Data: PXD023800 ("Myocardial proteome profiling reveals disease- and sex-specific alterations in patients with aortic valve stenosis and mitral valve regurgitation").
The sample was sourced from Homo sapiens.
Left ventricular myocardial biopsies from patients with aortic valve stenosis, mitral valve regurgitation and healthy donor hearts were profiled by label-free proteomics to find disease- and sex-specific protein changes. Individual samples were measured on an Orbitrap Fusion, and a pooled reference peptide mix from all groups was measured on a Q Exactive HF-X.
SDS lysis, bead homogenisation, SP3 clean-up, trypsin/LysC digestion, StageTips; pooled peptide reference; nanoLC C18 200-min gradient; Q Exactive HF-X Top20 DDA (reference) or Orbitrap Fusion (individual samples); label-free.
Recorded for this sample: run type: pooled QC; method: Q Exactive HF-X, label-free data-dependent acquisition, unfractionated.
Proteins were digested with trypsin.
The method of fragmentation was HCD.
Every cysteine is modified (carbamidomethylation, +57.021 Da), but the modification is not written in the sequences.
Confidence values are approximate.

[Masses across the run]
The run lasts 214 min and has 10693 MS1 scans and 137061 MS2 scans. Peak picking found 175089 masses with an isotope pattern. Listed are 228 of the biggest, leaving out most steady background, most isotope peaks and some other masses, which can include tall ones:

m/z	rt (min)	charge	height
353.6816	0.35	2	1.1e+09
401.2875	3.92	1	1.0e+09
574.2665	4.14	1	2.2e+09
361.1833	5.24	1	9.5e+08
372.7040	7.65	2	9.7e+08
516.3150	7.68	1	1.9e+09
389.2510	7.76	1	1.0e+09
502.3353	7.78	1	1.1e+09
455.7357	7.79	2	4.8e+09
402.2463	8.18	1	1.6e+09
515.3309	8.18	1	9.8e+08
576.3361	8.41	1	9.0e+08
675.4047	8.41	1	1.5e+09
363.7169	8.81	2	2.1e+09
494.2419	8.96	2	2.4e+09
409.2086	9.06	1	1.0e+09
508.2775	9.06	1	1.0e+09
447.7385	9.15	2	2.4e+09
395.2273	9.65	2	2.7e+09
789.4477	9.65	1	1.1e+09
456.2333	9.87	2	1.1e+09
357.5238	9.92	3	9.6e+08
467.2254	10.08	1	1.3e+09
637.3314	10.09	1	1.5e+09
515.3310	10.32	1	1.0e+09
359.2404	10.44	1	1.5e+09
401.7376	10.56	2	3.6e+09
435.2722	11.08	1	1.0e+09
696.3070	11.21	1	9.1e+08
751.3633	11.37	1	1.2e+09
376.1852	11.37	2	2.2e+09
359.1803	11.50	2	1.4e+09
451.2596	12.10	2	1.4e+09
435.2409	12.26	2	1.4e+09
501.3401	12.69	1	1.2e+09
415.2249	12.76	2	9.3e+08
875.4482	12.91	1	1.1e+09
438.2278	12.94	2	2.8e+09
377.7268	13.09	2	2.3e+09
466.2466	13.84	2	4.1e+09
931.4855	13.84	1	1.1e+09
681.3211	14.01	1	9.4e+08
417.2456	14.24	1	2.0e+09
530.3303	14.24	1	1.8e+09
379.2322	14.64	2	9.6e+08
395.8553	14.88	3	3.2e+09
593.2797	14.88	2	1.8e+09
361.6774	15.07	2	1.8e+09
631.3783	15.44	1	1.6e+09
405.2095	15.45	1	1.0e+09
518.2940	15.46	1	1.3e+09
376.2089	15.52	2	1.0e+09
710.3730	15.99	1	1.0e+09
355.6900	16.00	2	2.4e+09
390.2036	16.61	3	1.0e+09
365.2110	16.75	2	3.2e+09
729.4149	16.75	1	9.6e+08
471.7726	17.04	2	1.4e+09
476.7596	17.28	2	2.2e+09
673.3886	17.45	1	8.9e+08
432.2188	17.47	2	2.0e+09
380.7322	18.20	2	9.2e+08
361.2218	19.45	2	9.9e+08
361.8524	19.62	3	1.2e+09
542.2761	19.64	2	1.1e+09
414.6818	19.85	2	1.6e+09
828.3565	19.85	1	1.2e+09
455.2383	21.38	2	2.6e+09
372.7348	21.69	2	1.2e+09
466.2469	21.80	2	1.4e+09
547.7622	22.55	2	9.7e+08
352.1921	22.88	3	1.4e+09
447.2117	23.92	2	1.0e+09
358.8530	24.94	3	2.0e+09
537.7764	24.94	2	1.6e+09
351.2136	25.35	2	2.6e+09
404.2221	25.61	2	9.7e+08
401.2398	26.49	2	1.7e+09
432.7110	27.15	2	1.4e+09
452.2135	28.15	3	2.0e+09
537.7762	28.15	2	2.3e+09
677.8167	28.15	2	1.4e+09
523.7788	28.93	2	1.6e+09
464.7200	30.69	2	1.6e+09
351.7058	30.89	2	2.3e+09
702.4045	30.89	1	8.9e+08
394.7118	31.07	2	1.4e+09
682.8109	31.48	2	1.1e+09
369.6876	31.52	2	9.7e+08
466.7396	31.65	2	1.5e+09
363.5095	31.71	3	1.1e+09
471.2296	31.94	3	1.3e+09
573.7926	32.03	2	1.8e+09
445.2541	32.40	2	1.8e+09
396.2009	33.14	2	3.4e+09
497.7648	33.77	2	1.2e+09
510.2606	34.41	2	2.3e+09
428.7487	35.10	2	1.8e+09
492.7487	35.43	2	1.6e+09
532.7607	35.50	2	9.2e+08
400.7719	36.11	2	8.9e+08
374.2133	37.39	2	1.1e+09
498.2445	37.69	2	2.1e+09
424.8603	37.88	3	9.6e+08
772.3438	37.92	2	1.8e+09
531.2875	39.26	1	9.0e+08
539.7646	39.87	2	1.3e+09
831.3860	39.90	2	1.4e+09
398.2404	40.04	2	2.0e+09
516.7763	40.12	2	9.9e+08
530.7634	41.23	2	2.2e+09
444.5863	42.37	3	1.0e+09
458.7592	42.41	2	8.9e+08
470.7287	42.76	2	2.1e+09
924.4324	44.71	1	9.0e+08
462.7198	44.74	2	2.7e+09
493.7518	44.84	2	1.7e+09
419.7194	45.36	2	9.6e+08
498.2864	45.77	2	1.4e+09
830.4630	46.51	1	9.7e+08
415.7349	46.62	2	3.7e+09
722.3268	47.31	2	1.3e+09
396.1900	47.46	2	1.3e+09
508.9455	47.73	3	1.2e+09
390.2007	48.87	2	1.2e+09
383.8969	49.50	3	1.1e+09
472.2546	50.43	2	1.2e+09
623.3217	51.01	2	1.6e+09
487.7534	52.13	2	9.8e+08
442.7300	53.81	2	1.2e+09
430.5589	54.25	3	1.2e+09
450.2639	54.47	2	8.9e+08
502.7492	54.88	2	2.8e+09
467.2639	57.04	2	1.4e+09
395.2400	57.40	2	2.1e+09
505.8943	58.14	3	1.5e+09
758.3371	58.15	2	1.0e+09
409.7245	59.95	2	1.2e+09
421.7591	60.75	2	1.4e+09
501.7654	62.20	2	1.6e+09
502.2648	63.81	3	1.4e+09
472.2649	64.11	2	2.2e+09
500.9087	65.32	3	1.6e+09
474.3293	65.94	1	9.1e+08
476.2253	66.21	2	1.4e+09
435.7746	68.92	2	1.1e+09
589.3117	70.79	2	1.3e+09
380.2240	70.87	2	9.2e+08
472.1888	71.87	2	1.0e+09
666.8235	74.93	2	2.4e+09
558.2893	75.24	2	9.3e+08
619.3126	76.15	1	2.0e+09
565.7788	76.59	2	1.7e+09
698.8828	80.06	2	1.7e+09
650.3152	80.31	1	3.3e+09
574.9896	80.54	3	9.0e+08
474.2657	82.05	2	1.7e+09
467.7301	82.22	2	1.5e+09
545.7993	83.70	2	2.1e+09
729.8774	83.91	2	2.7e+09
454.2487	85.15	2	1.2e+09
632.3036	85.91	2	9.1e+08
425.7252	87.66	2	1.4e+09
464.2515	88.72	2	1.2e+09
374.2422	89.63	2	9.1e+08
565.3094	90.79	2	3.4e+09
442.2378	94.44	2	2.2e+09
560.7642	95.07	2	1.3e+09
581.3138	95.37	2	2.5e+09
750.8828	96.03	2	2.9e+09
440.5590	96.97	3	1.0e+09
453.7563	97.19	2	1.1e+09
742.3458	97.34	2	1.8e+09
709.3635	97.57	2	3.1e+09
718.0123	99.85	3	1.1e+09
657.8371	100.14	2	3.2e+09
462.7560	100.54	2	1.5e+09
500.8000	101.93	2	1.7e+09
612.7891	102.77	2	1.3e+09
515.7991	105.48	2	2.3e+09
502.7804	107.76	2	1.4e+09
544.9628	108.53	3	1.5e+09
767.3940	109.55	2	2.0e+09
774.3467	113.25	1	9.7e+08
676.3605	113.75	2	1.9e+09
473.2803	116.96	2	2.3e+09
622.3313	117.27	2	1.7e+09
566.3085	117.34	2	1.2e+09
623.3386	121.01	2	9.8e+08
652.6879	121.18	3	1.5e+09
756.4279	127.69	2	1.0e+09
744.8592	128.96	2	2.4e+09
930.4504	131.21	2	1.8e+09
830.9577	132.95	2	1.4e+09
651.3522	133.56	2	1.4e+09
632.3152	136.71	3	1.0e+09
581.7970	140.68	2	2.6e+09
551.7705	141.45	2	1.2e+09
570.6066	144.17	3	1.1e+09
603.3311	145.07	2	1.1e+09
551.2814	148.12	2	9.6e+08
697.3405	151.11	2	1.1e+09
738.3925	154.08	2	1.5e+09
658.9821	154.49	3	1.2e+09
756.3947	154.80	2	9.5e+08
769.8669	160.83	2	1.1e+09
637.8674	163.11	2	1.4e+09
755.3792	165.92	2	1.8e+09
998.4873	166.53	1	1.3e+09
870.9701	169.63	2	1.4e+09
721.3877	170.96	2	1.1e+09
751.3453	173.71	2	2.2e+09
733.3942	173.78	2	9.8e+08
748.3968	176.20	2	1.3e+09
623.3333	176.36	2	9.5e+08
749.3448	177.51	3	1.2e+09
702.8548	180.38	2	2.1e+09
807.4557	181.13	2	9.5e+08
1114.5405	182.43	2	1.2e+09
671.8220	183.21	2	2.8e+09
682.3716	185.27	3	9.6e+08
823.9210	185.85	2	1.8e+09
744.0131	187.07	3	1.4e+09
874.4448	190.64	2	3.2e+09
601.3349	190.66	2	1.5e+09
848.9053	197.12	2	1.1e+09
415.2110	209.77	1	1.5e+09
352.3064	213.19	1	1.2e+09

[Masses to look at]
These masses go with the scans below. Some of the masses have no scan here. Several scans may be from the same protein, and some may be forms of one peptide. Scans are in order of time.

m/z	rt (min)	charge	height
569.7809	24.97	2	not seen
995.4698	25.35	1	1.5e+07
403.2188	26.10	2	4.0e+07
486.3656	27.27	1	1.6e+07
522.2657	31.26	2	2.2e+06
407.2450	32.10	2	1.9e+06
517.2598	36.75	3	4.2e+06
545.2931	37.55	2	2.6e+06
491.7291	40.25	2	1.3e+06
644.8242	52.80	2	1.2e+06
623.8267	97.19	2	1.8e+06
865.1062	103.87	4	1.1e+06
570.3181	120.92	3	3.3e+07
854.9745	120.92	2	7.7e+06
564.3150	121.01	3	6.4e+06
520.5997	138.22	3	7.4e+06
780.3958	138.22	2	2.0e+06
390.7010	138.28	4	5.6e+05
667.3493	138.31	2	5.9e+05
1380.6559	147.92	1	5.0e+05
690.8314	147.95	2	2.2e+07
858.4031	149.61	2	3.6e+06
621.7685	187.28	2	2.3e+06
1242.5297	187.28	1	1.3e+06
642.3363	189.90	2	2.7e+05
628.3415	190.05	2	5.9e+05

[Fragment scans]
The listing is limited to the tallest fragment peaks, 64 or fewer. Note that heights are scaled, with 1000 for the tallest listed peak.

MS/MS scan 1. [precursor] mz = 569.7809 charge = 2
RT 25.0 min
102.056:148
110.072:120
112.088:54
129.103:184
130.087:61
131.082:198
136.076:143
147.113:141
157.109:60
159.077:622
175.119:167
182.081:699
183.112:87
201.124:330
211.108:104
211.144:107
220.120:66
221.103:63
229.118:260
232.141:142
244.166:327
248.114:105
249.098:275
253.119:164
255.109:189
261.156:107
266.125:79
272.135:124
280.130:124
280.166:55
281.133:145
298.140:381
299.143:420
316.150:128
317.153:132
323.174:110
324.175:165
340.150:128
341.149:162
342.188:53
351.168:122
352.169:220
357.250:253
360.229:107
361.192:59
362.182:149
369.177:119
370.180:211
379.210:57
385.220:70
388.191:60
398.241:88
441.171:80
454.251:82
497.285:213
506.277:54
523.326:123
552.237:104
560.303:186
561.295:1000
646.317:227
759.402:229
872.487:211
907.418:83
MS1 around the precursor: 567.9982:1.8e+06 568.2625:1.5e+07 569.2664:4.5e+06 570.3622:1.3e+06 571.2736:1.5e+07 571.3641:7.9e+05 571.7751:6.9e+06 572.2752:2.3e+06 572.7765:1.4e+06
Possible identities:
  RYELSEEGR	0.90
Annotation:
102.056:148 imm E
110.072:120 n/a
112.088:54 imm R-NH3
129.103:184 n/a
130.087:61 n/a
131.082:198 n/a
136.076:143 imm Y
147.113:141 n/a
157.109:60 y1-H2O
159.077:622 n/a
175.119:167 y1
182.081:699 n/a
183.112:87 n/a
201.124:330 n/a
211.108:104 n/a
211.144:107 n/a
220.120:66 n/a
221.103:63 n/a
229.118:260 n/a
232.141:142 y2
244.166:327 n/a
248.114:105 n/a
249.098:275 n/a
253.119:164 n/a
255.109:189 n/a
261.156:107 n/a
266.125:79 n/a
272.135:124 n/a
280.130:124 y5-H2O^2
280.166:55 n/a
281.133:145 n/a
298.140:381 n/a
299.143:420 n/a
316.150:128 n/a
317.153:132 n/a
323.174:110 n/a
324.175:165 n/a
340.150:128 n/a
341.149:162 n/a
342.188:53 n/a
351.168:122 n/a
352.169:220 n/a
357.250:253 n/a
360.229:107 n/a
361.192:59 n/a
362.182:149 n/a
369.177:119 n/a
370.180:211 n/a
379.210:57 n/a
385.220:70 n/a
388.191:60 n/a
398.241:88 n/a
441.171:80 n/a
454.251:82 n/a
497.285:213 n/a
506.277:54 n/a
523.326:123 n/a
552.237:104 n/a
560.303:186 n/a
561.295:1000 n/a
646.317:227 n/a
759.402:229 n/a
872.487:211 n/a
907.418:83 b7

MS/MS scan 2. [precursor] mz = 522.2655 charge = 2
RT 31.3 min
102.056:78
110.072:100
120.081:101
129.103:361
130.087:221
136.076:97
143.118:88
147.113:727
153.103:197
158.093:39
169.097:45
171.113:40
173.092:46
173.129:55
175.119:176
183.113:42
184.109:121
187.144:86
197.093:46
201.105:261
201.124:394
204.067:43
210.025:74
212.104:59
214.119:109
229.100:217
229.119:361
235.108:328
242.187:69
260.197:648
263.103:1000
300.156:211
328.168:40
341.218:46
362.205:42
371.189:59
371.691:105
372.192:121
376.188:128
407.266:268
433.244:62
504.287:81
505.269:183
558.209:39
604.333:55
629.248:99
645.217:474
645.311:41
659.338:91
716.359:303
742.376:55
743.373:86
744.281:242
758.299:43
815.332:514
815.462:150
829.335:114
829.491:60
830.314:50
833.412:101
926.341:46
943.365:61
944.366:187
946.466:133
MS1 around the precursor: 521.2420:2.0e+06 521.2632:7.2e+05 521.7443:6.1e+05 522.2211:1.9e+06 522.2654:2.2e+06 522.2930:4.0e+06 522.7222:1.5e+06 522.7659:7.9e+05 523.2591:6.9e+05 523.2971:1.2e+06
Possible identities:
  PMVGPEAGGTK	0.99
Annotation:
102.056:78 imm E
110.072:100 n/a
120.081:101 n/a
129.103:361 y1-H2O
130.087:221 y1-NH3
136.076:97 n/a
143.118:88 n/a
147.113:727 y1
153.103:197 n/a
158.093:39 n/a
169.097:45 n/a
171.113:40 n/a
173.092:46 n/a
173.129:55 n/a
175.119:176 n/a
183.113:42 n/a
184.109:121 n/a
187.144:86 n/a
197.093:46 n/a
201.105:261 a2
201.124:394 n/a
204.067:43 n/a
210.025:74 n/a
212.104:59 n/a
214.119:109 n/a
229.100:217 b2
229.119:361 n/a
235.108:328 n/a
242.187:69 n/a
260.197:648 n/a
263.103:1000 n/a
300.156:211 n/a
328.168:40 b3
341.218:46 n/a
362.205:42 y4
371.189:59 n/a
371.691:105 n/a
372.192:121 n/a
376.188:128 n/a
407.266:268 n/a
433.244:62 y5
504.287:81 n/a
505.269:183 n/a
558.209:39 n/a
604.333:55 n/a
629.248:99 n/a
645.217:474 n/a
645.311:41 n/a
659.338:91 y7
716.359:303 y8
742.376:55 n/a
743.373:86 n/a
744.281:242 n/a
758.299:43 n/a
815.332:514 n/a
815.462:150 n/a
829.335:114 n/a
829.491:60 n/a
830.314:50 n/a
833.412:101 n/a
926.341:46 n/a
943.365:61 n/a
944.366:187 n/a
946.466:133 y10

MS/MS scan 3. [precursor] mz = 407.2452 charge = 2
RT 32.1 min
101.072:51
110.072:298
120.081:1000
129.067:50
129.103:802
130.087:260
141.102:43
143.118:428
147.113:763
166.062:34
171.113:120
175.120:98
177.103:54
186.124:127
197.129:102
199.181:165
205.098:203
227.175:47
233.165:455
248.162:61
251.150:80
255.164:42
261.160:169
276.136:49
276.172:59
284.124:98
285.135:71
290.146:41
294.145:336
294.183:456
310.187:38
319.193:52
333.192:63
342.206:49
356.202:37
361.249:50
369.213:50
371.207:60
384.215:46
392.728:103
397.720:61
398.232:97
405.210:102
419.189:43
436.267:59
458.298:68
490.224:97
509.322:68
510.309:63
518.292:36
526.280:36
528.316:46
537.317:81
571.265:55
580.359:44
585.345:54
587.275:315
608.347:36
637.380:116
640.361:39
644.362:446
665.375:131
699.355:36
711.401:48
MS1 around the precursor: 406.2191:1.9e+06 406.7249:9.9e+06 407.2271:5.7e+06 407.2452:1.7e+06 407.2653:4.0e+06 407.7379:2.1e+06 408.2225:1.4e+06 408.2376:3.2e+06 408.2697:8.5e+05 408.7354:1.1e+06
Possible identities:
  QLNPTLK	0.85
Annotation:
101.072:51 a1
110.072:298 n/a
120.081:1000 n/a
129.067:50 n/a
129.103:802 y1-H2O
130.087:260 y1-NH3
141.102:43 n/a
143.118:428 n/a
147.113:763 y1
166.062:34 n/a
171.113:120 n/a
175.120:98 n/a
177.103:54 n/a
186.124:127 n/a
197.129:102 n/a
199.181:165 n/a
205.098:203 n/a
227.175:47 n/a
233.165:455 n/a
248.162:61 n/a
251.150:80 n/a
255.164:42 n/a
261.160:169 n/a
276.136:49 n/a
276.172:59 n/a
284.124:98 n/a
285.135:71 n/a
290.146:41 n/a
294.145:336 n/a
294.183:456 n/a
310.187:38 n/a
319.193:52 n/a
333.192:63 n/a
342.206:49 n/a
356.202:37 n/a
361.249:50 y3
369.213:50 n/a
371.207:60 n/a
384.215:46 n/a
392.728:103 n/a
397.720:61 n/a
398.232:97 prec-H2O^2
405.210:102 n/a
419.189:43 n/a
436.267:59 n/a
458.298:68 y4
490.224:97 n/a
509.322:68 n/a
510.309:63 n/a
518.292:36 n/a
526.280:36 n/a
528.316:46 n/a
537.317:81 n/a
571.265:55 n/a
580.359:44 n/a
585.345:54 n/a
587.275:315 n/a
608.347:36 n/a
637.380:116 n/a
640.361:39 n/a
644.362:446 n/a
665.375:131 n/a
699.355:36 n/a
711.401:48 n/a

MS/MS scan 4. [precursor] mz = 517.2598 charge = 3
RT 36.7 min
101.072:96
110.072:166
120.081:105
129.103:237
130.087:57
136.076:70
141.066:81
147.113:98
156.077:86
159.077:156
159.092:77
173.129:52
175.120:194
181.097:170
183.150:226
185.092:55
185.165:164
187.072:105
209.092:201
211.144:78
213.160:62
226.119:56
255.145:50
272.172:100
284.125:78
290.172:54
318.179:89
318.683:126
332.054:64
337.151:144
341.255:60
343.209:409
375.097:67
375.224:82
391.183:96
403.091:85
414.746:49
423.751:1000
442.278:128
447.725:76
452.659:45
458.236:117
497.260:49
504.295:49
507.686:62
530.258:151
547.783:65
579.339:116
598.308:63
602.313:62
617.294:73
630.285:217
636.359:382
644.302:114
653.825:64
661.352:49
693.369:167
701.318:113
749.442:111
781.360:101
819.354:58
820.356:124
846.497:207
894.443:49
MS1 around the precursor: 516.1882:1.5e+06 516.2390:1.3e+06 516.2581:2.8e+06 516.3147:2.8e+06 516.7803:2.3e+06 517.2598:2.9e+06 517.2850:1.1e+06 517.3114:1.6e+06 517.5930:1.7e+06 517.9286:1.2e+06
Possible identities:
  EPQTTVIHNPDGNK	0.99
Annotation:
101.072:96 imm Q
110.072:166 imm H
120.081:105 n/a
129.103:237 y1-H2O
130.087:57 y1-NH3
136.076:70 n/a
141.066:81 n/a
147.113:98 y1
156.077:86 n/a
159.077:156 n/a
159.092:77 n/a
173.129:52 n/a
175.120:194 n/a
181.097:170 n/a
183.150:226 n/a
185.092:55 n/a
185.165:164 n/a
187.072:105 n/a
209.092:201 b2-H2O
211.144:78 n/a
213.160:62 n/a
226.119:56 n/a
255.145:50 n/a
272.172:100 n/a
284.125:78 n/a
290.172:54 n/a
318.179:89 y3
318.683:126 n/a
332.054:64 n/a
337.151:144 b3-H2O
341.255:60 n/a
343.209:409 n/a
375.097:67 n/a
375.224:82 n/a
391.183:96 y7^2
403.091:85 n/a
414.746:49 n/a
423.751:1000 n/a
442.278:128 n/a
447.725:76 y8^2
452.659:45 n/a
458.236:117 n/a
497.260:49 y9^2
504.295:49 n/a
507.686:62 n/a
530.258:151 y5
547.783:65 y10^2
579.339:116 n/a
598.308:63 y11^2
602.313:62 n/a
617.294:73 n/a
630.285:217 n/a
636.359:382 n/a
644.302:114 y6
653.825:64 y12-NH3^2
661.352:49 n/a
693.369:167 n/a
701.318:113 n/a
749.442:111 n/a
781.360:101 y7
819.354:58 n/a
820.356:124 n/a
846.497:207 n/a
894.443:49 y8

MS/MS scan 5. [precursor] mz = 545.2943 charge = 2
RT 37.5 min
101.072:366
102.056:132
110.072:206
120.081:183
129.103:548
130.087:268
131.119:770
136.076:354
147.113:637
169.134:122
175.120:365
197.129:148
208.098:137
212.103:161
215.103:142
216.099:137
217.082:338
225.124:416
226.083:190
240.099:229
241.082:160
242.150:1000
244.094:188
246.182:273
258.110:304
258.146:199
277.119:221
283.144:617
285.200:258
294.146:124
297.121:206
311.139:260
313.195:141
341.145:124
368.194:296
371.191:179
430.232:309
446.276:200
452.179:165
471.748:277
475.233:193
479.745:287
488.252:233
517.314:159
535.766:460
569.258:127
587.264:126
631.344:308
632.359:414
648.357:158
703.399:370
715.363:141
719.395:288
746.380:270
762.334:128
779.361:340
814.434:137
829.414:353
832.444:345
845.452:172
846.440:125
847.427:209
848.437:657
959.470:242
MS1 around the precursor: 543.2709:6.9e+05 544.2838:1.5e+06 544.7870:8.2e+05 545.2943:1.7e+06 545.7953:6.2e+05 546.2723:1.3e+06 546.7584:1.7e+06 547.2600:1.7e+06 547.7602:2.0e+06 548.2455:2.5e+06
Possible identities:
  IQESEEKVK	0.99
Annotation:
101.072:366 imm Q
102.056:132 imm E
110.072:206 n/a
120.081:183 n/a
129.103:548 y1-H2O
130.087:268 y1-NH3
131.119:770 n/a
136.076:354 n/a
147.113:637 y1
169.134:122 n/a
175.120:365 n/a
197.129:148 n/a
208.098:137 n/a
212.103:161 n/a
215.103:142 n/a
216.099:137 n/a
217.082:338 n/a
225.124:416 b2-NH3
226.083:190 n/a
240.099:229 n/a
241.082:160 n/a
242.150:1000 b2
244.094:188 n/a
246.182:273 y2
258.110:304 n/a
258.146:199 n/a
277.119:221 n/a
283.144:617 n/a
285.200:258 n/a
294.146:124 n/a
297.121:206 n/a
311.139:260 n/a
313.195:141 n/a
341.145:124 n/a
368.194:296 n/a
371.191:179 b3
430.232:309 n/a
446.276:200 n/a
452.179:165 n/a
471.748:277 n/a
475.233:193 n/a
479.745:287 y8-H2O^2
488.252:233 n/a
517.314:159 n/a
535.766:460 n/a
569.258:127 b5-H2O
587.264:126 b5
631.344:308 n/a
632.359:414 y5
648.357:158 n/a
703.399:370 n/a
715.363:141 n/a
719.395:288 y6
746.380:270 n/a
762.334:128 n/a
779.361:340 n/a
814.434:137 n/a
829.414:353 n/a
832.444:345 n/a
845.452:172 n/a
846.440:125 n/a
847.427:209 n/a
848.437:657 y7
959.470:242 y8-NH3

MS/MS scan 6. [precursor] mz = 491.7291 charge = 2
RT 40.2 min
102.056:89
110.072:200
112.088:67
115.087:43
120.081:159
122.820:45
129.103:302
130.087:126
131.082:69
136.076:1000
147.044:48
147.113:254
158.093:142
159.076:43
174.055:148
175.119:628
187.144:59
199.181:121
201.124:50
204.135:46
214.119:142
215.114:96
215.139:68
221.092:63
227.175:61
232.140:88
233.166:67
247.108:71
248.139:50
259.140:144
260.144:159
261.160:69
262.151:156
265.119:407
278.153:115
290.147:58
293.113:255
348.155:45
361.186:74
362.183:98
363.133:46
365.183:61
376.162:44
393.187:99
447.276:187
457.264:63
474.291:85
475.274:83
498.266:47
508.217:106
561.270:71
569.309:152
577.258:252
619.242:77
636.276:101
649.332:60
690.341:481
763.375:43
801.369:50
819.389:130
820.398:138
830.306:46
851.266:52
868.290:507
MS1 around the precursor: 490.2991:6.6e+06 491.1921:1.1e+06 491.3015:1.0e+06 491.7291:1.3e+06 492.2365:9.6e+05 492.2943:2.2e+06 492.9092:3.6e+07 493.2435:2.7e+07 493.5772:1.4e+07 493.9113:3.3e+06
Possible identities:
  YELSEEGR	0.99
Annotation:
102.056:89 imm E
110.072:200 n/a
112.088:67 imm R-NH3
115.087:43 n/a
120.081:159 n/a
122.820:45 n/a
129.103:302 n/a
130.087:126 n/a
131.082:69 n/a
136.076:1000 imm Y
147.044:48 n/a
147.113:254 n/a
158.093:142 y1-NH3
159.076:43 n/a
174.055:148 n/a
175.119:628 y1
187.144:59 n/a
199.181:121 n/a
201.124:50 internal LS
204.135:46 n/a
214.119:142 n/a
215.114:96 y2-NH3
215.139:68 n/a
221.092:63 n/a
227.175:61 n/a
232.140:88 y2
233.166:67 n/a
247.108:71 n/a
248.139:50 n/a
259.140:144 n/a
260.144:159 n/a
261.160:69 n/a
262.151:156 n/a
265.119:407 a2
278.153:115 n/a
290.147:58 n/a
293.113:255 b2
348.155:45 n/a
361.186:74 y3
362.183:98 n/a
363.133:46 n/a
365.183:61 n/a
376.162:44 n/a
393.187:99 n/a
447.276:187 n/a
457.264:63 n/a
474.291:85 n/a
475.274:83 n/a
498.266:47 n/a
508.217:106 n/a
561.270:71 n/a
569.309:152 n/a
577.258:252 y5
619.242:77 n/a
636.276:101 n/a
649.332:60 n/a
690.341:481 y6
763.375:43 n/a
801.369:50 y7-H2O
819.389:130 y7
820.398:138 n/a
830.306:46 n/a
851.266:52 n/a
868.290:507 n/a

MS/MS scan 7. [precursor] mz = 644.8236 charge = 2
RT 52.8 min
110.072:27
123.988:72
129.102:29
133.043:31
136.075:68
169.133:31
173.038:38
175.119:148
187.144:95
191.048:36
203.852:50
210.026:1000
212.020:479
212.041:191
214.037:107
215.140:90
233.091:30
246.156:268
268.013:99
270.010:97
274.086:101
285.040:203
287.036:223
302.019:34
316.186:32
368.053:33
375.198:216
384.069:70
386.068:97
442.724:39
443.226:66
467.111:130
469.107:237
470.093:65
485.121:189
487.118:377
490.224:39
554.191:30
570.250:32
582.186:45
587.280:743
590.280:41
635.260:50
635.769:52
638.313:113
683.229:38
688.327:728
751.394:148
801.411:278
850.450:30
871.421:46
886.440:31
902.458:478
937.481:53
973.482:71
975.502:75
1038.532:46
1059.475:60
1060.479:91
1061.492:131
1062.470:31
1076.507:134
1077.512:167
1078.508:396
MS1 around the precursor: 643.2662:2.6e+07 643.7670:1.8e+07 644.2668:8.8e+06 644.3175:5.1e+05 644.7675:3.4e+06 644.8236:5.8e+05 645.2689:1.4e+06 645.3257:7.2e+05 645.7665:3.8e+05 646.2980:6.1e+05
Possible identities:
  YSTSVITSSSTR	0.75
Annotation:
110.072:27 n/a
123.988:72 n/a
129.102:29 n/a
133.043:31 n/a
136.075:68 imm Y
169.133:31 n/a
173.038:38 n/a
175.119:148 y1
187.144:95 n/a
191.048:36 n/a
203.852:50 n/a
210.026:1000 n/a
212.020:479 n/a
212.041:191 n/a
214.037:107 n/a
215.140:90 n/a
233.091:30 b2-H2O
246.156:268 n/a
268.013:99 n/a
270.010:97 n/a
274.086:101 n/a
285.040:203 n/a
287.036:223 n/a
302.019:34 n/a
316.186:32 n/a
368.053:33 n/a
375.198:216 n/a
384.069:70 n/a
386.068:97 n/a
442.724:39 n/a
443.226:66 n/a
467.111:130 n/a
469.107:237 n/a
470.093:65 n/a
485.121:189 n/a
487.118:377 n/a
490.224:39 n/a
554.191:30 n/a
570.250:32 n/a
582.186:45 n/a
587.280:743 n/a
590.280:41 n/a
635.260:50 n/a
635.769:52 n/a
638.313:113 y6
683.229:38 n/a
688.327:728 n/a
751.394:148 y7
801.411:278 n/a
850.450:30 y8
871.421:46 n/a
886.440:31 n/a
902.458:478 n/a
937.481:53 y9
973.482:71 n/a
975.502:75 n/a
1038.532:46 y10
1059.475:60 n/a
1060.479:91 n/a
1061.492:131 n/a
1062.470:31 n/a
1076.507:134 n/a
1077.512:167 n/a
1078.508:396 n/a

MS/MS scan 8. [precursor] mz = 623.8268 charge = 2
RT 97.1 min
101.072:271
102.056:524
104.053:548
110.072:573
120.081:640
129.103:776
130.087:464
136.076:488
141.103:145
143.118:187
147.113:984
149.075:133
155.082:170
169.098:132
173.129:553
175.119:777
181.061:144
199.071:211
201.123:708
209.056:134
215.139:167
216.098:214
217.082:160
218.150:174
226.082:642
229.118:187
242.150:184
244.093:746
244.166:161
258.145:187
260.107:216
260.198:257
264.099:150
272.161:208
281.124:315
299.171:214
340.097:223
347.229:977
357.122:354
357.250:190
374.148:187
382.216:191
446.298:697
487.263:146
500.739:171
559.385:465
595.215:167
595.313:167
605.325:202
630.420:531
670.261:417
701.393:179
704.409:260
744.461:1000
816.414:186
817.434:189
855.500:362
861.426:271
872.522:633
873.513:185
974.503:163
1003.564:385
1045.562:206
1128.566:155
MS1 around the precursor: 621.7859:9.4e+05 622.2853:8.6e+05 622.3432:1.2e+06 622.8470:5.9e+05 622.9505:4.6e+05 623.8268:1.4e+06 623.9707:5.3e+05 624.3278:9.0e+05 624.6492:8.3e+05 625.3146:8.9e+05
Possible identities:
  ENMQNAIVSIK	0.99
Annotation:
101.072:271 imm Q
102.056:524 a1
104.053:548 imm M
110.072:573 n/a
120.081:640 n/a
129.103:776 y1-H2O
130.087:464 y1-NH3
136.076:488 n/a
141.103:145 n/a
143.118:187 n/a
147.113:984 y1
149.075:133 n/a
155.082:170 n/a
169.098:132 n/a
173.129:553 internal SI-CO
175.119:777 n/a
181.061:144 n/a
199.071:211 n/a
201.123:708 internal SI
209.056:134 n/a
215.139:167 n/a
216.098:214 a2
217.082:160 n/a
218.150:174 n/a
226.082:642 b2-H2O
229.118:187 n/a
242.150:184 n/a
244.093:746 b2
244.166:161 n/a
258.145:187 n/a
260.107:216 internal MQ
260.198:257 y2
264.099:150 n/a
272.161:208 n/a
281.124:315 n/a
299.171:214 internal NAI
340.097:223 n/a
347.229:977 y3
357.122:354 b3-H2O
357.250:190 n/a
374.148:187 internal NMQ
382.216:191 n/a
446.298:697 y4
487.263:146 n/a
500.739:171 n/a
559.385:465 y5
595.215:167 n/a
595.313:167 n/a
605.325:202 n/a
630.420:531 y6
670.261:417 b6-H2O
701.393:179 n/a
704.409:260 n/a
744.461:1000 y7
816.414:186 n/a
817.434:189 n/a
855.500:362 y8-NH3
861.426:271 n/a
872.522:633 y8
873.513:185 n/a
974.503:163 n/a
1003.564:385 y9
1045.562:206 n/a
1128.566:155 n/a

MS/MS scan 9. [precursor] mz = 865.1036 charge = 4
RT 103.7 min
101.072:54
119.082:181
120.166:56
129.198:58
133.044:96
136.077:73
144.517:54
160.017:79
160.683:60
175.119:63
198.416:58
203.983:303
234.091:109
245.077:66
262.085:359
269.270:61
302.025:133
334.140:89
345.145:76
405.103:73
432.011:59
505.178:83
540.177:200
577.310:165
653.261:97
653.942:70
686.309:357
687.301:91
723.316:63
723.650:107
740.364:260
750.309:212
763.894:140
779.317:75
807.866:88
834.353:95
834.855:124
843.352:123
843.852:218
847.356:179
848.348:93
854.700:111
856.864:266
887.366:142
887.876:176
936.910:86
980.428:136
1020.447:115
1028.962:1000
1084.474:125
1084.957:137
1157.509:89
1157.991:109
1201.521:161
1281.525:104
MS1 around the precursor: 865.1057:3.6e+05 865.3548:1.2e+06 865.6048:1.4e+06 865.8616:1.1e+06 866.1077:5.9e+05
Possible identities:
  TCYDIDECSEQPSVCGSHTICNNHP(ox)GTFR	0.15
  TCYDIDECSEQPSVCGSH(ox)TICNNHPGTFR	0.10
  TCYDIDECSEQPSVCGSHTICNNH(ox)PGTFR	0.10
The fragments leave the site open.
Annotation (top candidate):
101.072:54 imm Q
119.082:181 n/a
120.166:56 n/a
129.198:58 n/a
133.044:96 imm C(cam)
136.077:73 imm Y
144.517:54 n/a
160.017:79 n/a
160.683:60 n/a
175.119:63 y1
198.416:58 n/a
203.983:303 n/a
234.091:109 a2
245.077:66 n/a
262.085:359 b2
269.270:61 n/a
302.025:133 n/a
334.140:89 n/a
345.145:76 n/a
405.103:73 n/a
432.011:59 n/a
505.178:83 n/a
540.177:200 b4
577.310:165 n/a
653.261:97 b5
653.942:70 n/a
686.309:357 y18^3
687.301:91 n/a
723.316:63 n/a
723.650:107 n/a
740.364:260 n/a
750.309:212 n/a
763.894:140 n/a
779.317:75 n/a
807.866:88 n/a
834.353:95 n/a
834.855:124 n/a
843.352:123 n/a
843.852:218 n/a
847.356:179 n/a
848.348:93 n/a
854.700:111 n/a
856.864:266 n/a
887.366:142 n/a
887.876:176 n/a
936.910:86 y16^2
980.428:136 y17^2
1020.447:115 y18-NH3^2
1028.962:1000 y18^2
1084.474:125 y19-NH3^2
1084.957:137 n/a
1157.509:89 y20^2
1157.991:109 n/a
1201.521:161 n/a
1281.525:104 n/a

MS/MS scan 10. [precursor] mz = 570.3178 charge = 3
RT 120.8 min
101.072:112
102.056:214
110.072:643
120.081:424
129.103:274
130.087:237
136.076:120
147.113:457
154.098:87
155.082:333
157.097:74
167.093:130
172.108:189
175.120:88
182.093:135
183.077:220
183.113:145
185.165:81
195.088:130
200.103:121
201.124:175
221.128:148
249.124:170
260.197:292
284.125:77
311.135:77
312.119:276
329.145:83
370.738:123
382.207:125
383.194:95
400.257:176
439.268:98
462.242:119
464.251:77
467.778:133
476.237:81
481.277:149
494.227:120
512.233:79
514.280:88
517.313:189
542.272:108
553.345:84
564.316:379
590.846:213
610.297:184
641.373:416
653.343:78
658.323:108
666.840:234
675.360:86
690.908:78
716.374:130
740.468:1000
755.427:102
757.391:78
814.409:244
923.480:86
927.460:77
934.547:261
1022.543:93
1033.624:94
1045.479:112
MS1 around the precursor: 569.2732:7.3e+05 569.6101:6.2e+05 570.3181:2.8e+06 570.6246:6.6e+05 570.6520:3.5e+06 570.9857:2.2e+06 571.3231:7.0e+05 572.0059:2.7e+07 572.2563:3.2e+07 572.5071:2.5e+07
Possible identities:
  QAEVTFVGHPGNLVIK	0.99
Annotation:
101.072:112 a1
102.056:214 imm E
110.072:643 imm H
120.081:424 imm F
129.103:274 y1-H2O
130.087:237 y1-NH3
136.076:120 n/a
147.113:457 y1
154.098:87 n/a
155.082:333 internal PG
157.097:74 internal VG
167.093:130 internal GH-CO
172.108:189 a2
175.120:88 n/a
182.093:135 b2-H2O
183.077:220 b2-NH3
183.113:145 internal VT-H2O
185.165:81 n/a
195.088:130 internal GH
200.103:121 b2
201.124:175 internal VT
221.128:148 internal TF-CO
249.124:170 internal TF
260.197:292 y2
284.125:77 n/a
311.135:77 b3-H2O
312.119:276 b3-NH3
329.145:83 b3
370.738:123 y7^2
382.207:125 internal PGNL
383.194:95 n/a
400.257:176 n/a
439.268:98 y8^2
462.242:119 n/a
464.251:77 n/a
467.778:133 y9^2
476.237:81 b9-H2O^2
481.277:149 internal PGNLV
494.227:120 n/a
512.233:79 b5-NH3
514.280:88 n/a
517.313:189 y10^2
542.272:108 n/a
553.345:84 n/a
564.316:379 prec-H2O^3
590.846:213 y11^2
610.297:184 b12-H2O^2
641.373:416 y12^2
653.343:78 n/a
658.323:108 b6-H2O
666.840:234 b13-H2O^2
675.360:86 n/a
690.908:78 y13^2
716.374:130 b14-H2O^2
740.468:1000 y7
755.427:102 y14^2
757.391:78 b7-H2O
814.409:244 b8-H2O
923.480:86 n/a
927.460:77 n/a
934.547:261 y9
1022.543:93 n/a
1033.624:94 y10
1045.479:112 n/a

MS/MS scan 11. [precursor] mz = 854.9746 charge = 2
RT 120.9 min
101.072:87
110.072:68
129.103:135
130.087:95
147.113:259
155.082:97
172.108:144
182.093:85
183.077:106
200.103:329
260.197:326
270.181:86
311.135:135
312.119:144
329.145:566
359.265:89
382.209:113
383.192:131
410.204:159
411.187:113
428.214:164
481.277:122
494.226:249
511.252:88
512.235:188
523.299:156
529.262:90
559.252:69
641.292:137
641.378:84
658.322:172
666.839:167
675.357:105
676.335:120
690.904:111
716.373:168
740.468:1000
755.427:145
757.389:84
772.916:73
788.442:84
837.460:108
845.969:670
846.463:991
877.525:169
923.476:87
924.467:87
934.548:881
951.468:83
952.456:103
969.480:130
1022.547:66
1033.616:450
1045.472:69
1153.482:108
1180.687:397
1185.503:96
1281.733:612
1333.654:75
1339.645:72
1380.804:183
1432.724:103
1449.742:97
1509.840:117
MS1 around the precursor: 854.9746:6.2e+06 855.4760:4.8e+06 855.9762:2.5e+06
Same neutral mass as scan 10, at another charge and at about the same time. Recurring here: that scan's b3, y1, y2, y7, y9, y10, y13^2 and y14^2.
Possible identities:
  QAEVTFVGHPGNLVIK	0.99
Annotation:
101.072:87 a1
110.072:68 imm H
129.103:135 y1-H2O
130.087:95 y1-NH3
147.113:259 y1
155.082:97 internal PG
172.108:144 a2
182.093:85 b2-H2O
183.077:106 b2-NH3
200.103:329 b2
260.197:326 y2
270.181:86 n/a
311.135:135 b3-H2O
312.119:144 b3-NH3
329.145:566 b3
359.265:89 y3
382.209:113 internal PGNL
383.192:131 n/a
410.204:159 b4-H2O
411.187:113 b4-NH3
428.214:164 b4
481.277:122 internal PGNLV
494.226:249 n/a
511.252:88 b5-H2O
512.235:188 b5-NH3
523.299:156 n/a
529.262:90 b5
559.252:69 n/a
641.292:137 n/a
641.378:84 n/a
658.322:172 b6-H2O
666.839:167 b13-H2O^2
675.357:105 n/a
676.335:120 b6
690.904:111 y13^2
716.373:168 b14-H2O^2
740.468:1000 y7
755.427:145 y14^2
757.389:84 b7-H2O
772.916:73 b15-H2O^2
788.442:84 n/a
837.460:108 n/a
845.969:670 prec-H2O^2
846.463:991 prec-NH3^2
877.525:169 y8
923.476:87 n/a
924.467:87 n/a
934.548:881 y9
951.468:83 b9-H2O
952.456:103 b9-NH3
969.480:130 b9
1022.547:66 n/a
1033.616:450 y10
1045.472:69 n/a
1153.482:108 n/a
1180.687:397 y11
1185.503:96 n/a
1281.733:612 y12
1333.654:75 b13-NH3
1339.645:72 n/a
1380.804:183 y13
1432.724:103 b14-NH3
1449.742:97 b14
1509.840:117 y14

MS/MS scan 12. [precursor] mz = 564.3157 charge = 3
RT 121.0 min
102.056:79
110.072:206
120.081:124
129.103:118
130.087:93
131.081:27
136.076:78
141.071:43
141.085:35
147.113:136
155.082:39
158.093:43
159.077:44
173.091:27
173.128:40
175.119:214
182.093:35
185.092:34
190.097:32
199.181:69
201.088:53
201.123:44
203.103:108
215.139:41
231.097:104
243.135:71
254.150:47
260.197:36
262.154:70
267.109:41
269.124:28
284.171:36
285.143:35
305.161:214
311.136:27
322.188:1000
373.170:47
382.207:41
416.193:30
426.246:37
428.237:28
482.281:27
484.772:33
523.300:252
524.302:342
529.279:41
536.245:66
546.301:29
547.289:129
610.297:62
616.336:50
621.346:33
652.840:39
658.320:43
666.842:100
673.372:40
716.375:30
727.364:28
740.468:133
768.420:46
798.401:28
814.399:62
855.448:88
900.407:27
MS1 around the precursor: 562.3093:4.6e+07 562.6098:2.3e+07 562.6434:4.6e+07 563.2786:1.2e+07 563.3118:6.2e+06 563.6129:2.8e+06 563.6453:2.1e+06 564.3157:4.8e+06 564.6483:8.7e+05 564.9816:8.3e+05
Relative to scan 10, this peptide measures about 18.01 Da lighter. Shared peaks include that scan's y1, y2 and y7.
Possible identities:
  QAEVT(-h2o)FVGHPGNLVIK	0.50
  QAE(-h2o)VTFVGHPGNLVIK	0.30
The fragments leave the site open.
Annotation (top candidate):
102.056:79 imm E
110.072:206 imm H
120.081:124 imm F
129.103:118 y1-H2O
130.087:93 y1-NH3
131.081:27 n/a
136.076:78 n/a
141.071:43 n/a
141.085:35 n/a
147.113:136 y1
155.082:39 n/a
158.093:43 n/a
159.077:44 n/a
173.091:27 n/a
173.128:40 n/a
175.119:214 n/a
182.093:35 b2-H2O
185.092:34 n/a
190.097:32 n/a
199.181:69 n/a
201.088:53 n/a
201.123:44 n/a
203.103:108 n/a
215.139:41 n/a
231.097:104 n/a
243.135:71 n/a
254.150:47 n/a
260.197:36 y2
262.154:70 n/a
267.109:41 n/a
269.124:28 internal PGN
284.171:36 n/a
285.143:35 n/a
305.161:214 n/a
311.136:27 b3-H2O
322.188:1000 n/a
373.170:47 n/a
382.207:41 internal PGNL
416.193:30 n/a
426.246:37 n/a
428.237:28 n/a
482.281:27 n/a
484.772:33 n/a
523.300:252 n/a
524.302:342 n/a
529.279:41 n/a
536.245:66 n/a
546.301:29 n/a
547.289:129 n/a
610.297:62 b12^2
616.336:50 n/a
621.346:33 n/a
652.840:39 n/a
658.320:43 b6
666.842:100 b13^2
673.372:40 n/a
716.375:30 b14^2
727.364:28 n/a
740.468:133 y7
768.420:46 n/a
798.401:28 n/a
814.399:62 n/a
855.448:88 n/a
900.407:27 n/a

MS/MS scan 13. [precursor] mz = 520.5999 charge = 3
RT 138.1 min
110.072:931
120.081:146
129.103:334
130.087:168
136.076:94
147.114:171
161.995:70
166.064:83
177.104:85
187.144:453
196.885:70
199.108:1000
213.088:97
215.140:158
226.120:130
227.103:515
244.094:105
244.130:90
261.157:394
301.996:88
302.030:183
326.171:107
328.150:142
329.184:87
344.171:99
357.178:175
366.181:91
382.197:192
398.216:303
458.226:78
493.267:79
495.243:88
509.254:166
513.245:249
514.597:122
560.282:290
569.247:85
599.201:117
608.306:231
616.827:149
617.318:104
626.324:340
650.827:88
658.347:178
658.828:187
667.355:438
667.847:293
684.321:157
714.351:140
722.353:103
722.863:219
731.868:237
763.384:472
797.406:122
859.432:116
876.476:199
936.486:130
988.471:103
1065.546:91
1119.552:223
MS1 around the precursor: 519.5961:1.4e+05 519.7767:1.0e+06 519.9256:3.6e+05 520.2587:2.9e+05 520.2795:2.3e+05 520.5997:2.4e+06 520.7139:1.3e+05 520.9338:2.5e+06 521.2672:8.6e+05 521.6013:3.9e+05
Possible identities:
  PETLNELHLDHNK	0.99
Annotation:
110.072:931 imm H
120.081:146 n/a
129.103:334 y1-H2O
130.087:168 y1-NH3
136.076:94 n/a
147.114:171 y1
161.995:70 n/a
166.064:83 n/a
177.104:85 n/a
187.144:453 internal TL-CO
196.885:70 n/a
199.108:1000 a2
213.088:97 n/a
215.140:158 internal TL
226.120:130 n/a
227.103:515 b2
244.094:105 internal NE
244.130:90 y2-NH3
261.157:394 y2
301.996:88 n/a
302.030:183 n/a
326.171:107 n/a
328.150:142 b3
329.184:87 internal TLN
344.171:99 n/a
357.178:175 internal LNE
366.181:91 internal HLD
382.197:192 y6^2
398.216:303 y3
458.226:78 internal ETLN
493.267:79 n/a
495.243:88 n/a
509.254:166 n/a
513.245:249 y4
514.597:122 prec-H2O^3
560.282:290 y9^2
569.247:85 n/a
599.201:117 n/a
608.306:231 y5-H2O
616.827:149 y10^2
617.318:104 n/a
626.324:340 y5
650.827:88 n/a
658.347:178 y11-H2O^2
658.828:187 y11-NH3^2
667.355:438 y11^2
667.847:293 n/a
684.321:157 b6
714.351:140 n/a
722.353:103 n/a
722.863:219 y12-H2O^2
731.868:237 y12^2
763.384:472 y6
797.406:122 b7
859.432:116 y7-NH3
876.476:199 y7
936.486:130 n/a
988.471:103 y8-NH3
1065.546:91 n/a
1119.552:223 y9

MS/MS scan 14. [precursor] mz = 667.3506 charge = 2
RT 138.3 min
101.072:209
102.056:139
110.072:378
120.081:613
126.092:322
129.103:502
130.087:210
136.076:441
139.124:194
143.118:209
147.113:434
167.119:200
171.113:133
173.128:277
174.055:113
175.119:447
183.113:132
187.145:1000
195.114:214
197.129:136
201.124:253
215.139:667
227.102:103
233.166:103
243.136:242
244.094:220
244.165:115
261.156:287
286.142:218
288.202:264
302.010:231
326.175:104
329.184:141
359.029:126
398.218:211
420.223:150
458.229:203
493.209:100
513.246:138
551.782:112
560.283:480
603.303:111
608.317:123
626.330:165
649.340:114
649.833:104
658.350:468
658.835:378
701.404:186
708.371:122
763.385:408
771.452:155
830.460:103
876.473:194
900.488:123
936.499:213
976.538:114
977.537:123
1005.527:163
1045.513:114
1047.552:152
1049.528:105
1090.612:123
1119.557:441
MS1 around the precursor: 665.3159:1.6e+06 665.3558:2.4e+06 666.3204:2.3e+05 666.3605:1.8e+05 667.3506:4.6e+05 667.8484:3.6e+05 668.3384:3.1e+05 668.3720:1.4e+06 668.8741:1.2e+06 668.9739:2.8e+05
Relative to scan 13, this peptide measures about 226.09 Da lighter. Shared peaks include scan 13's y2, y3, y4, y5, y6, y7, y9 and y9^2. Moved by the same mass: that scan's b6 to 458.23 (b4 here).
Possible identities:
  TLNELHLDHNK	0.99
Annotation:
101.072:209 n/a
102.056:139 imm E
110.072:378 imm H
120.081:613 n/a
126.092:322 n/a
129.103:502 y1-H2O
130.087:210 y1-NH3
136.076:441 n/a
139.124:194 n/a
143.118:209 n/a
147.113:434 y1
167.119:200 n/a
171.113:133 n/a
173.128:277 n/a
174.055:113 n/a
175.119:447 n/a
183.113:132 n/a
187.145:1000 a2
195.114:214 n/a
197.129:136 b2-H2O
201.124:253 n/a
215.139:667 b2
227.102:103 n/a
233.166:103 n/a
243.136:242 internal EL
244.094:220 internal NE
244.165:115 n/a
261.156:287 y2
286.142:218 n/a
288.202:264 n/a
302.010:231 n/a
326.175:104 n/a
329.184:141 b3
359.029:126 n/a
398.218:211 y3
420.223:150 n/a
458.229:203 b4
493.209:100 n/a
513.246:138 y4
551.782:112 n/a
560.283:480 y9^2
603.303:111 n/a
608.317:123 y5-H2O
626.330:165 y5
649.340:114 n/a
649.833:104 n/a
658.350:468 prec-H2O^2
658.835:378 prec-NH3^2
701.404:186 n/a
708.371:122 b6
763.385:408 y6
771.452:155 n/a
830.460:103 n/a
876.473:194 y7
900.488:123 n/a
936.499:213 b8
976.538:114 n/a
977.537:123 n/a
1005.527:163 y8
1045.513:114 n/a
1047.552:152 n/a
1049.528:105 n/a
1090.612:123 n/a
1119.557:441 y9

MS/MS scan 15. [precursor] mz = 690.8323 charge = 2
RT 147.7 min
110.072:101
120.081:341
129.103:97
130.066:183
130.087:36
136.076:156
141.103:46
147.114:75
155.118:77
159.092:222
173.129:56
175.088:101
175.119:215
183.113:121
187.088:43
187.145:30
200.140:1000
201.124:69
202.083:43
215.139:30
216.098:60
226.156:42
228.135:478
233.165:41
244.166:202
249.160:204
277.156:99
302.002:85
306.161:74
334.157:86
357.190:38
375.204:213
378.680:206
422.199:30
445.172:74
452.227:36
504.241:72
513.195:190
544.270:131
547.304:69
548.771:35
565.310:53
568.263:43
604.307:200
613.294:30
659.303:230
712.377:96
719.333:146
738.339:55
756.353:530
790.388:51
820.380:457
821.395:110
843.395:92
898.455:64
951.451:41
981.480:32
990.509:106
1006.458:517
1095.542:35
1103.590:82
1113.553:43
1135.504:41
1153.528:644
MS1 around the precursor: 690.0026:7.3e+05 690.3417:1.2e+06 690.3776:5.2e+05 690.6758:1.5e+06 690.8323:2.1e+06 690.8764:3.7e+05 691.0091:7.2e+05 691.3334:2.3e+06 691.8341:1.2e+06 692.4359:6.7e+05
Possible identities:
  NIFWTDSNLDR	0.95
Annotation:
110.072:101 n/a
120.081:341 imm F
129.103:97 n/a
130.066:183 n/a
130.087:36 n/a
136.076:156 n/a
141.103:46 n/a
147.114:75 n/a
155.118:77 n/a
159.092:222 imm W
173.129:56 n/a
175.088:101 n/a
175.119:215 y1
183.113:121 n/a
187.088:43 n/a
187.145:30 n/a
200.140:1000 a2
201.124:69 n/a
202.083:43 internal SN
215.139:30 n/a
216.098:60 n/a
226.156:42 n/a
228.135:478 b2
233.165:41 n/a
244.166:202 n/a
249.160:204 n/a
277.156:99 n/a
302.002:85 n/a
306.161:74 internal FW-CO
334.157:86 internal FW
357.190:38 b3-H2O
375.204:213 b3
378.680:206 n/a
422.199:30 n/a
445.172:74 n/a
452.227:36 n/a
504.241:72 n/a
513.195:190 n/a
544.270:131 n/a
547.304:69 n/a
548.771:35 n/a
565.310:53 n/a
568.263:43 y9-H2O^2
604.307:200 y5
613.294:30 n/a
659.303:230 n/a
712.377:96 n/a
719.333:146 y6
738.339:55 n/a
756.353:530 n/a
790.388:51 n/a
820.380:457 y7
821.395:110 n/a
843.395:92 n/a
898.455:64 n/a
951.451:41 n/a
981.480:32 n/a
990.509:106 n/a
1006.458:517 y8
1095.542:35 n/a
1103.590:82 n/a
1113.553:43 n/a
1135.504:41 n/a
1153.528:644 y9

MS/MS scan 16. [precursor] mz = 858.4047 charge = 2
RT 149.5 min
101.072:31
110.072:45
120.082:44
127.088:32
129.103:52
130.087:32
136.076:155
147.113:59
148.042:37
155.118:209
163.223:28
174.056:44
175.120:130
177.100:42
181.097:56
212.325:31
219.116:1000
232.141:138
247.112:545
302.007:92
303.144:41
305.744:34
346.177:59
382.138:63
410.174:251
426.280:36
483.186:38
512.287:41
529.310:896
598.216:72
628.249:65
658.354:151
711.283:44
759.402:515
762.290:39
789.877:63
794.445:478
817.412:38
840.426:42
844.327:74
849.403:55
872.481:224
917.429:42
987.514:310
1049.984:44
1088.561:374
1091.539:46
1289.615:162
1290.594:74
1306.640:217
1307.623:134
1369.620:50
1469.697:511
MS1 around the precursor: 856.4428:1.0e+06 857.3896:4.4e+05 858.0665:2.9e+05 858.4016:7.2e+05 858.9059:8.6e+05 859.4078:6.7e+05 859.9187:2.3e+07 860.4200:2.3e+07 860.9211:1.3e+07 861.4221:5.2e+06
Possible identities:
  M(ox)VYW(diox)TDITEPSIGR	0.90
Annotation:
101.072:31 n/a
110.072:45 n/a
120.082:44 n/a
127.088:32 n/a
129.103:52 n/a
130.087:32 n/a
136.076:155 imm Y
147.113:59 n/a
148.042:37 n/a
155.118:209 n/a
163.223:28 n/a
174.056:44 n/a
175.120:130 y1
177.100:42 n/a
181.097:56 n/a
212.325:31 n/a
219.116:1000 a2
232.141:138 y2
247.112:545 b2
302.007:92 n/a
303.144:41 n/a
305.744:34 n/a
346.177:59 b3-CH4SO
382.138:63 internal YW(diox)
410.174:251 b3
426.280:36 n/a
483.186:38 internal YW(diox)T
512.287:41 y5-NH3
529.310:896 y5
598.216:72 internal YW(diox)TD
628.249:65 b4
658.354:151 y6
711.283:44 b5-H2O
759.402:515 y7
762.290:39 n/a
789.877:63 n/a
794.445:478 n/a
817.412:38 n/a
840.426:42 n/a
844.327:74 b6
849.403:55 prec-H2O^2
872.481:224 y8
917.429:42 n/a
987.514:310 y9
1049.984:44 n/a
1088.561:374 y10
1091.539:46 n/a
1289.615:162 y11-NH3
1290.594:74 n/a
1306.640:217 y11
1307.623:134 n/a
1369.620:50 n/a
1469.697:511 y12

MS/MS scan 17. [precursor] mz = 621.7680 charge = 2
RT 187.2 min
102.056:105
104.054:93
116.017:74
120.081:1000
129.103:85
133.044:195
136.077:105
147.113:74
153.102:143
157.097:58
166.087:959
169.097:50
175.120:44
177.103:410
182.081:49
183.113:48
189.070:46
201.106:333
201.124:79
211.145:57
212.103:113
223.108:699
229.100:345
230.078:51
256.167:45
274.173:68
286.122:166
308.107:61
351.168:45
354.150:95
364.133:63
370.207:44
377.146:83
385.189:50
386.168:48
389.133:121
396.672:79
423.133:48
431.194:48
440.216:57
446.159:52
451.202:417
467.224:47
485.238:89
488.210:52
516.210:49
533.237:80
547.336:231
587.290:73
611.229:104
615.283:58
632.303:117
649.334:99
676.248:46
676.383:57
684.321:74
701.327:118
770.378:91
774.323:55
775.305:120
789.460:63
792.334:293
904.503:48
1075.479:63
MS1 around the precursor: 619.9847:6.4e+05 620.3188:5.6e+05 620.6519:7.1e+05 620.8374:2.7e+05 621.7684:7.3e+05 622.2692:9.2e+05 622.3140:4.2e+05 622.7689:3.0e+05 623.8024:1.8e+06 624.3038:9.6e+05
Possible identities:
  VGVNDFCPMGF	0.99
Annotation:
102.056:105 n/a
104.054:93 imm M
116.017:74 n/a
120.081:1000 imm F
129.103:85 a2
133.044:195 imm C(cam)
136.077:105 n/a
147.113:74 n/a
153.102:143 n/a
157.097:58 b2
166.087:959 y1
169.097:50 n/a
175.120:44 n/a
177.103:410 n/a
182.081:49 n/a
183.113:48 n/a
189.070:46 internal MG
201.106:333 internal PM-CO
201.124:79 n/a
211.145:57 n/a
212.103:113 n/a
223.108:699 y2
229.100:345 internal PM
230.078:51 internal ND
256.167:45 b3
274.173:68 n/a
286.122:166 internal PMG
308.107:61 internal FC
351.168:45 n/a
354.150:95 y3
364.133:63 n/a
370.207:44 b4
377.146:83 internal NDF
385.189:50 n/a
386.168:48 internal GVND
389.133:121 internal CPM
396.672:79 n/a
423.133:48 internal DFC
431.194:48 n/a
440.216:57 n/a
446.159:52 n/a
451.202:417 y4
467.224:47 b5-H2O
485.238:89 b5
488.210:52 n/a
516.210:49 n/a
533.237:80 n/a
547.336:231 n/a
587.290:73 n/a
611.229:104 y5
615.283:58 b6-NH3
632.303:117 b6
649.334:99 n/a
676.248:46 n/a
676.383:57 n/a
684.321:74 n/a
701.327:118 n/a
770.378:91 n/a
774.323:55 b7-H2O
775.305:120 b7-NH3
789.460:63 n/a
792.334:293 b7
904.503:48 n/a
1075.479:63 n/a

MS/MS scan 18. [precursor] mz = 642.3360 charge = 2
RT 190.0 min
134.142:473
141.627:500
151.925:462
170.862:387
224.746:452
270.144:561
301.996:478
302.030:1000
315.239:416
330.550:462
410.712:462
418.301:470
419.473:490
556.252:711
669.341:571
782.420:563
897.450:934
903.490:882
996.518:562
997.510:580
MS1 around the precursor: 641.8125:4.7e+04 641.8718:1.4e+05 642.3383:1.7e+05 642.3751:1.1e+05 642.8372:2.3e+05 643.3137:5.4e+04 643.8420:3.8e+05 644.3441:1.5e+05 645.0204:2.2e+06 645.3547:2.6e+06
Possible identities:
  TSVVDLLYW(diox)R	0.85
Annotation:
134.142:473 n/a
141.627:500 n/a
151.925:462 n/a
170.862:387 n/a
224.746:452 n/a
270.144:561 b3-H2O
301.996:478 n/a
302.030:1000 n/a
315.239:416 n/a
330.550:462 n/a
410.712:462 n/a
418.301:470 n/a
419.473:490 n/a
556.252:711 y3
669.341:571 y4
782.420:563 y5
897.450:934 y6
903.490:882 n/a
996.518:562 y7
997.510:580 n/a

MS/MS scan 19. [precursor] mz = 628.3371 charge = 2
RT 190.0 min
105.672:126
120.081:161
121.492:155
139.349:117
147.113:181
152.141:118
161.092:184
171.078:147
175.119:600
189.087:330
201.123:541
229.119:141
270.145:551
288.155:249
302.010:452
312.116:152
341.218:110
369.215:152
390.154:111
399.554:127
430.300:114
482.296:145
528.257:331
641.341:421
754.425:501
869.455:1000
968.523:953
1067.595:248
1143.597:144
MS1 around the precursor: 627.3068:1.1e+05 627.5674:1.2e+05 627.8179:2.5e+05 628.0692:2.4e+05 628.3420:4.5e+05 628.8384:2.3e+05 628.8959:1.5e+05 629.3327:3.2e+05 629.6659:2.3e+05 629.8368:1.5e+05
Relative to scan 18, this peptide measures about 28.00 Da lighter. Moved by the same mass: that scan's y3 to 528.26, y4 to 641.34, y5 to 754.43, y6 to 869.46, y7 to 968.52.
Possible identities:
  TSVVDLLYW(kyn)R	0.90
Annotation:
105.672:126 n/a
120.081:161 n/a
121.492:155 n/a
139.349:117 n/a
147.113:181 n/a
152.141:118 n/a
161.092:184 a2
171.078:147 b2-H2O
175.119:600 y1
189.087:330 b2
201.123:541 internal DL-CO
229.119:141 internal DL
270.145:551 b3-H2O
288.155:249 b3
302.010:452 n/a
312.116:152 n/a
341.218:110 n/a
369.215:152 b4-H2O
390.154:111 n/a
399.554:127 n/a
430.300:114 n/a
482.296:145 n/a
528.257:331 y3
641.341:421 y4
754.425:501 y5
869.455:1000 y6
968.523:953 y7
1067.595:248 y8
1143.597:144 n/a

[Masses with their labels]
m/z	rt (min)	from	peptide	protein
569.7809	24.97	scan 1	RYELSEEGR	PLCL1
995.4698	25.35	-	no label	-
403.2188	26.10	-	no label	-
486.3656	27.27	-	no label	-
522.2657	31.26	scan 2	PMVGPEAGGTK	SLK
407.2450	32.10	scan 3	QLNPTLK	PLCL1
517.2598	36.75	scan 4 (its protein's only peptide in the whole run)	EPQTTVIHNPDGNK	CAMK2D (or a close relative) (rests on one peptide)
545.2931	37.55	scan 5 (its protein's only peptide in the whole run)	IQESEEKVK	HOATZ (rests on one peptide)
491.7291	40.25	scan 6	YELSEEGR	PLCL1
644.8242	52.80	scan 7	YSTSVITSSSTR (uncertain)	NID1, if the peptide is right
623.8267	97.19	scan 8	ENMQNAIVSIK	PLCL1
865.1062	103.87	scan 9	TCYDIDECSEQPSVCGSHTICNNHP(ox)GTFR (only a guess)	NID1, if the peptide is right
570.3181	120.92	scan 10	QAEVTFVGHPGNLVIK	NID1
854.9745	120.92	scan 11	QAEVTFVGHPGNLVIK	NID1
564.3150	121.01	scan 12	QAEVT(-h2o)FVGHPGNLVIK (site uncertain)	NID1
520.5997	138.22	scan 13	PETLNELHLDHNK	BGN
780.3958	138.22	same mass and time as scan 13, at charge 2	PETLNELHLDHNK	BGN
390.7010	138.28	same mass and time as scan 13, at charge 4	PETLNELHLDHNK	BGN
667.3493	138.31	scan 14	TLNELHLDHNK	BGN
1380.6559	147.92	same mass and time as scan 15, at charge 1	NIFWTDSNLDR	NID1
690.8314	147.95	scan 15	NIFWTDSNLDR	NID1
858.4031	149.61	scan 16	M(ox)VYW(diox)TDITEPSIGR	NID1
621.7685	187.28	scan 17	VGVNDFCPMGF	BGN
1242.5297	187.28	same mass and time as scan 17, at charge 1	VGVNDFCPMGF	BGN
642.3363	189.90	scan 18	TSVVDLLYW(diox)R	RTN4
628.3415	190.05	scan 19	TSVVDLLYW(kyn)R	RTN4

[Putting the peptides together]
- Scans 1, 3, 6 and 8: 4 peptides of Inactive phospholipase C-like protein 1 (PLCL1, Q15111). These scans cover residues 270-276, 359-367 and 902-912 of its 1095 residues.
- Scans 10, 11, 12, 15 and 16: 3 peptides of Nidogen-1 (NID1, P14543). These scans cover residues 519-534, 991-1004 and 1034-1044 of its 1247 residues. Scans 7 and 9 may belong here too.
- Scans 13, 14 and 17: 3 peptides of Biglycan (BGN, P21810). These scans cover residues 228-240 and 315-325 of its 368 residues.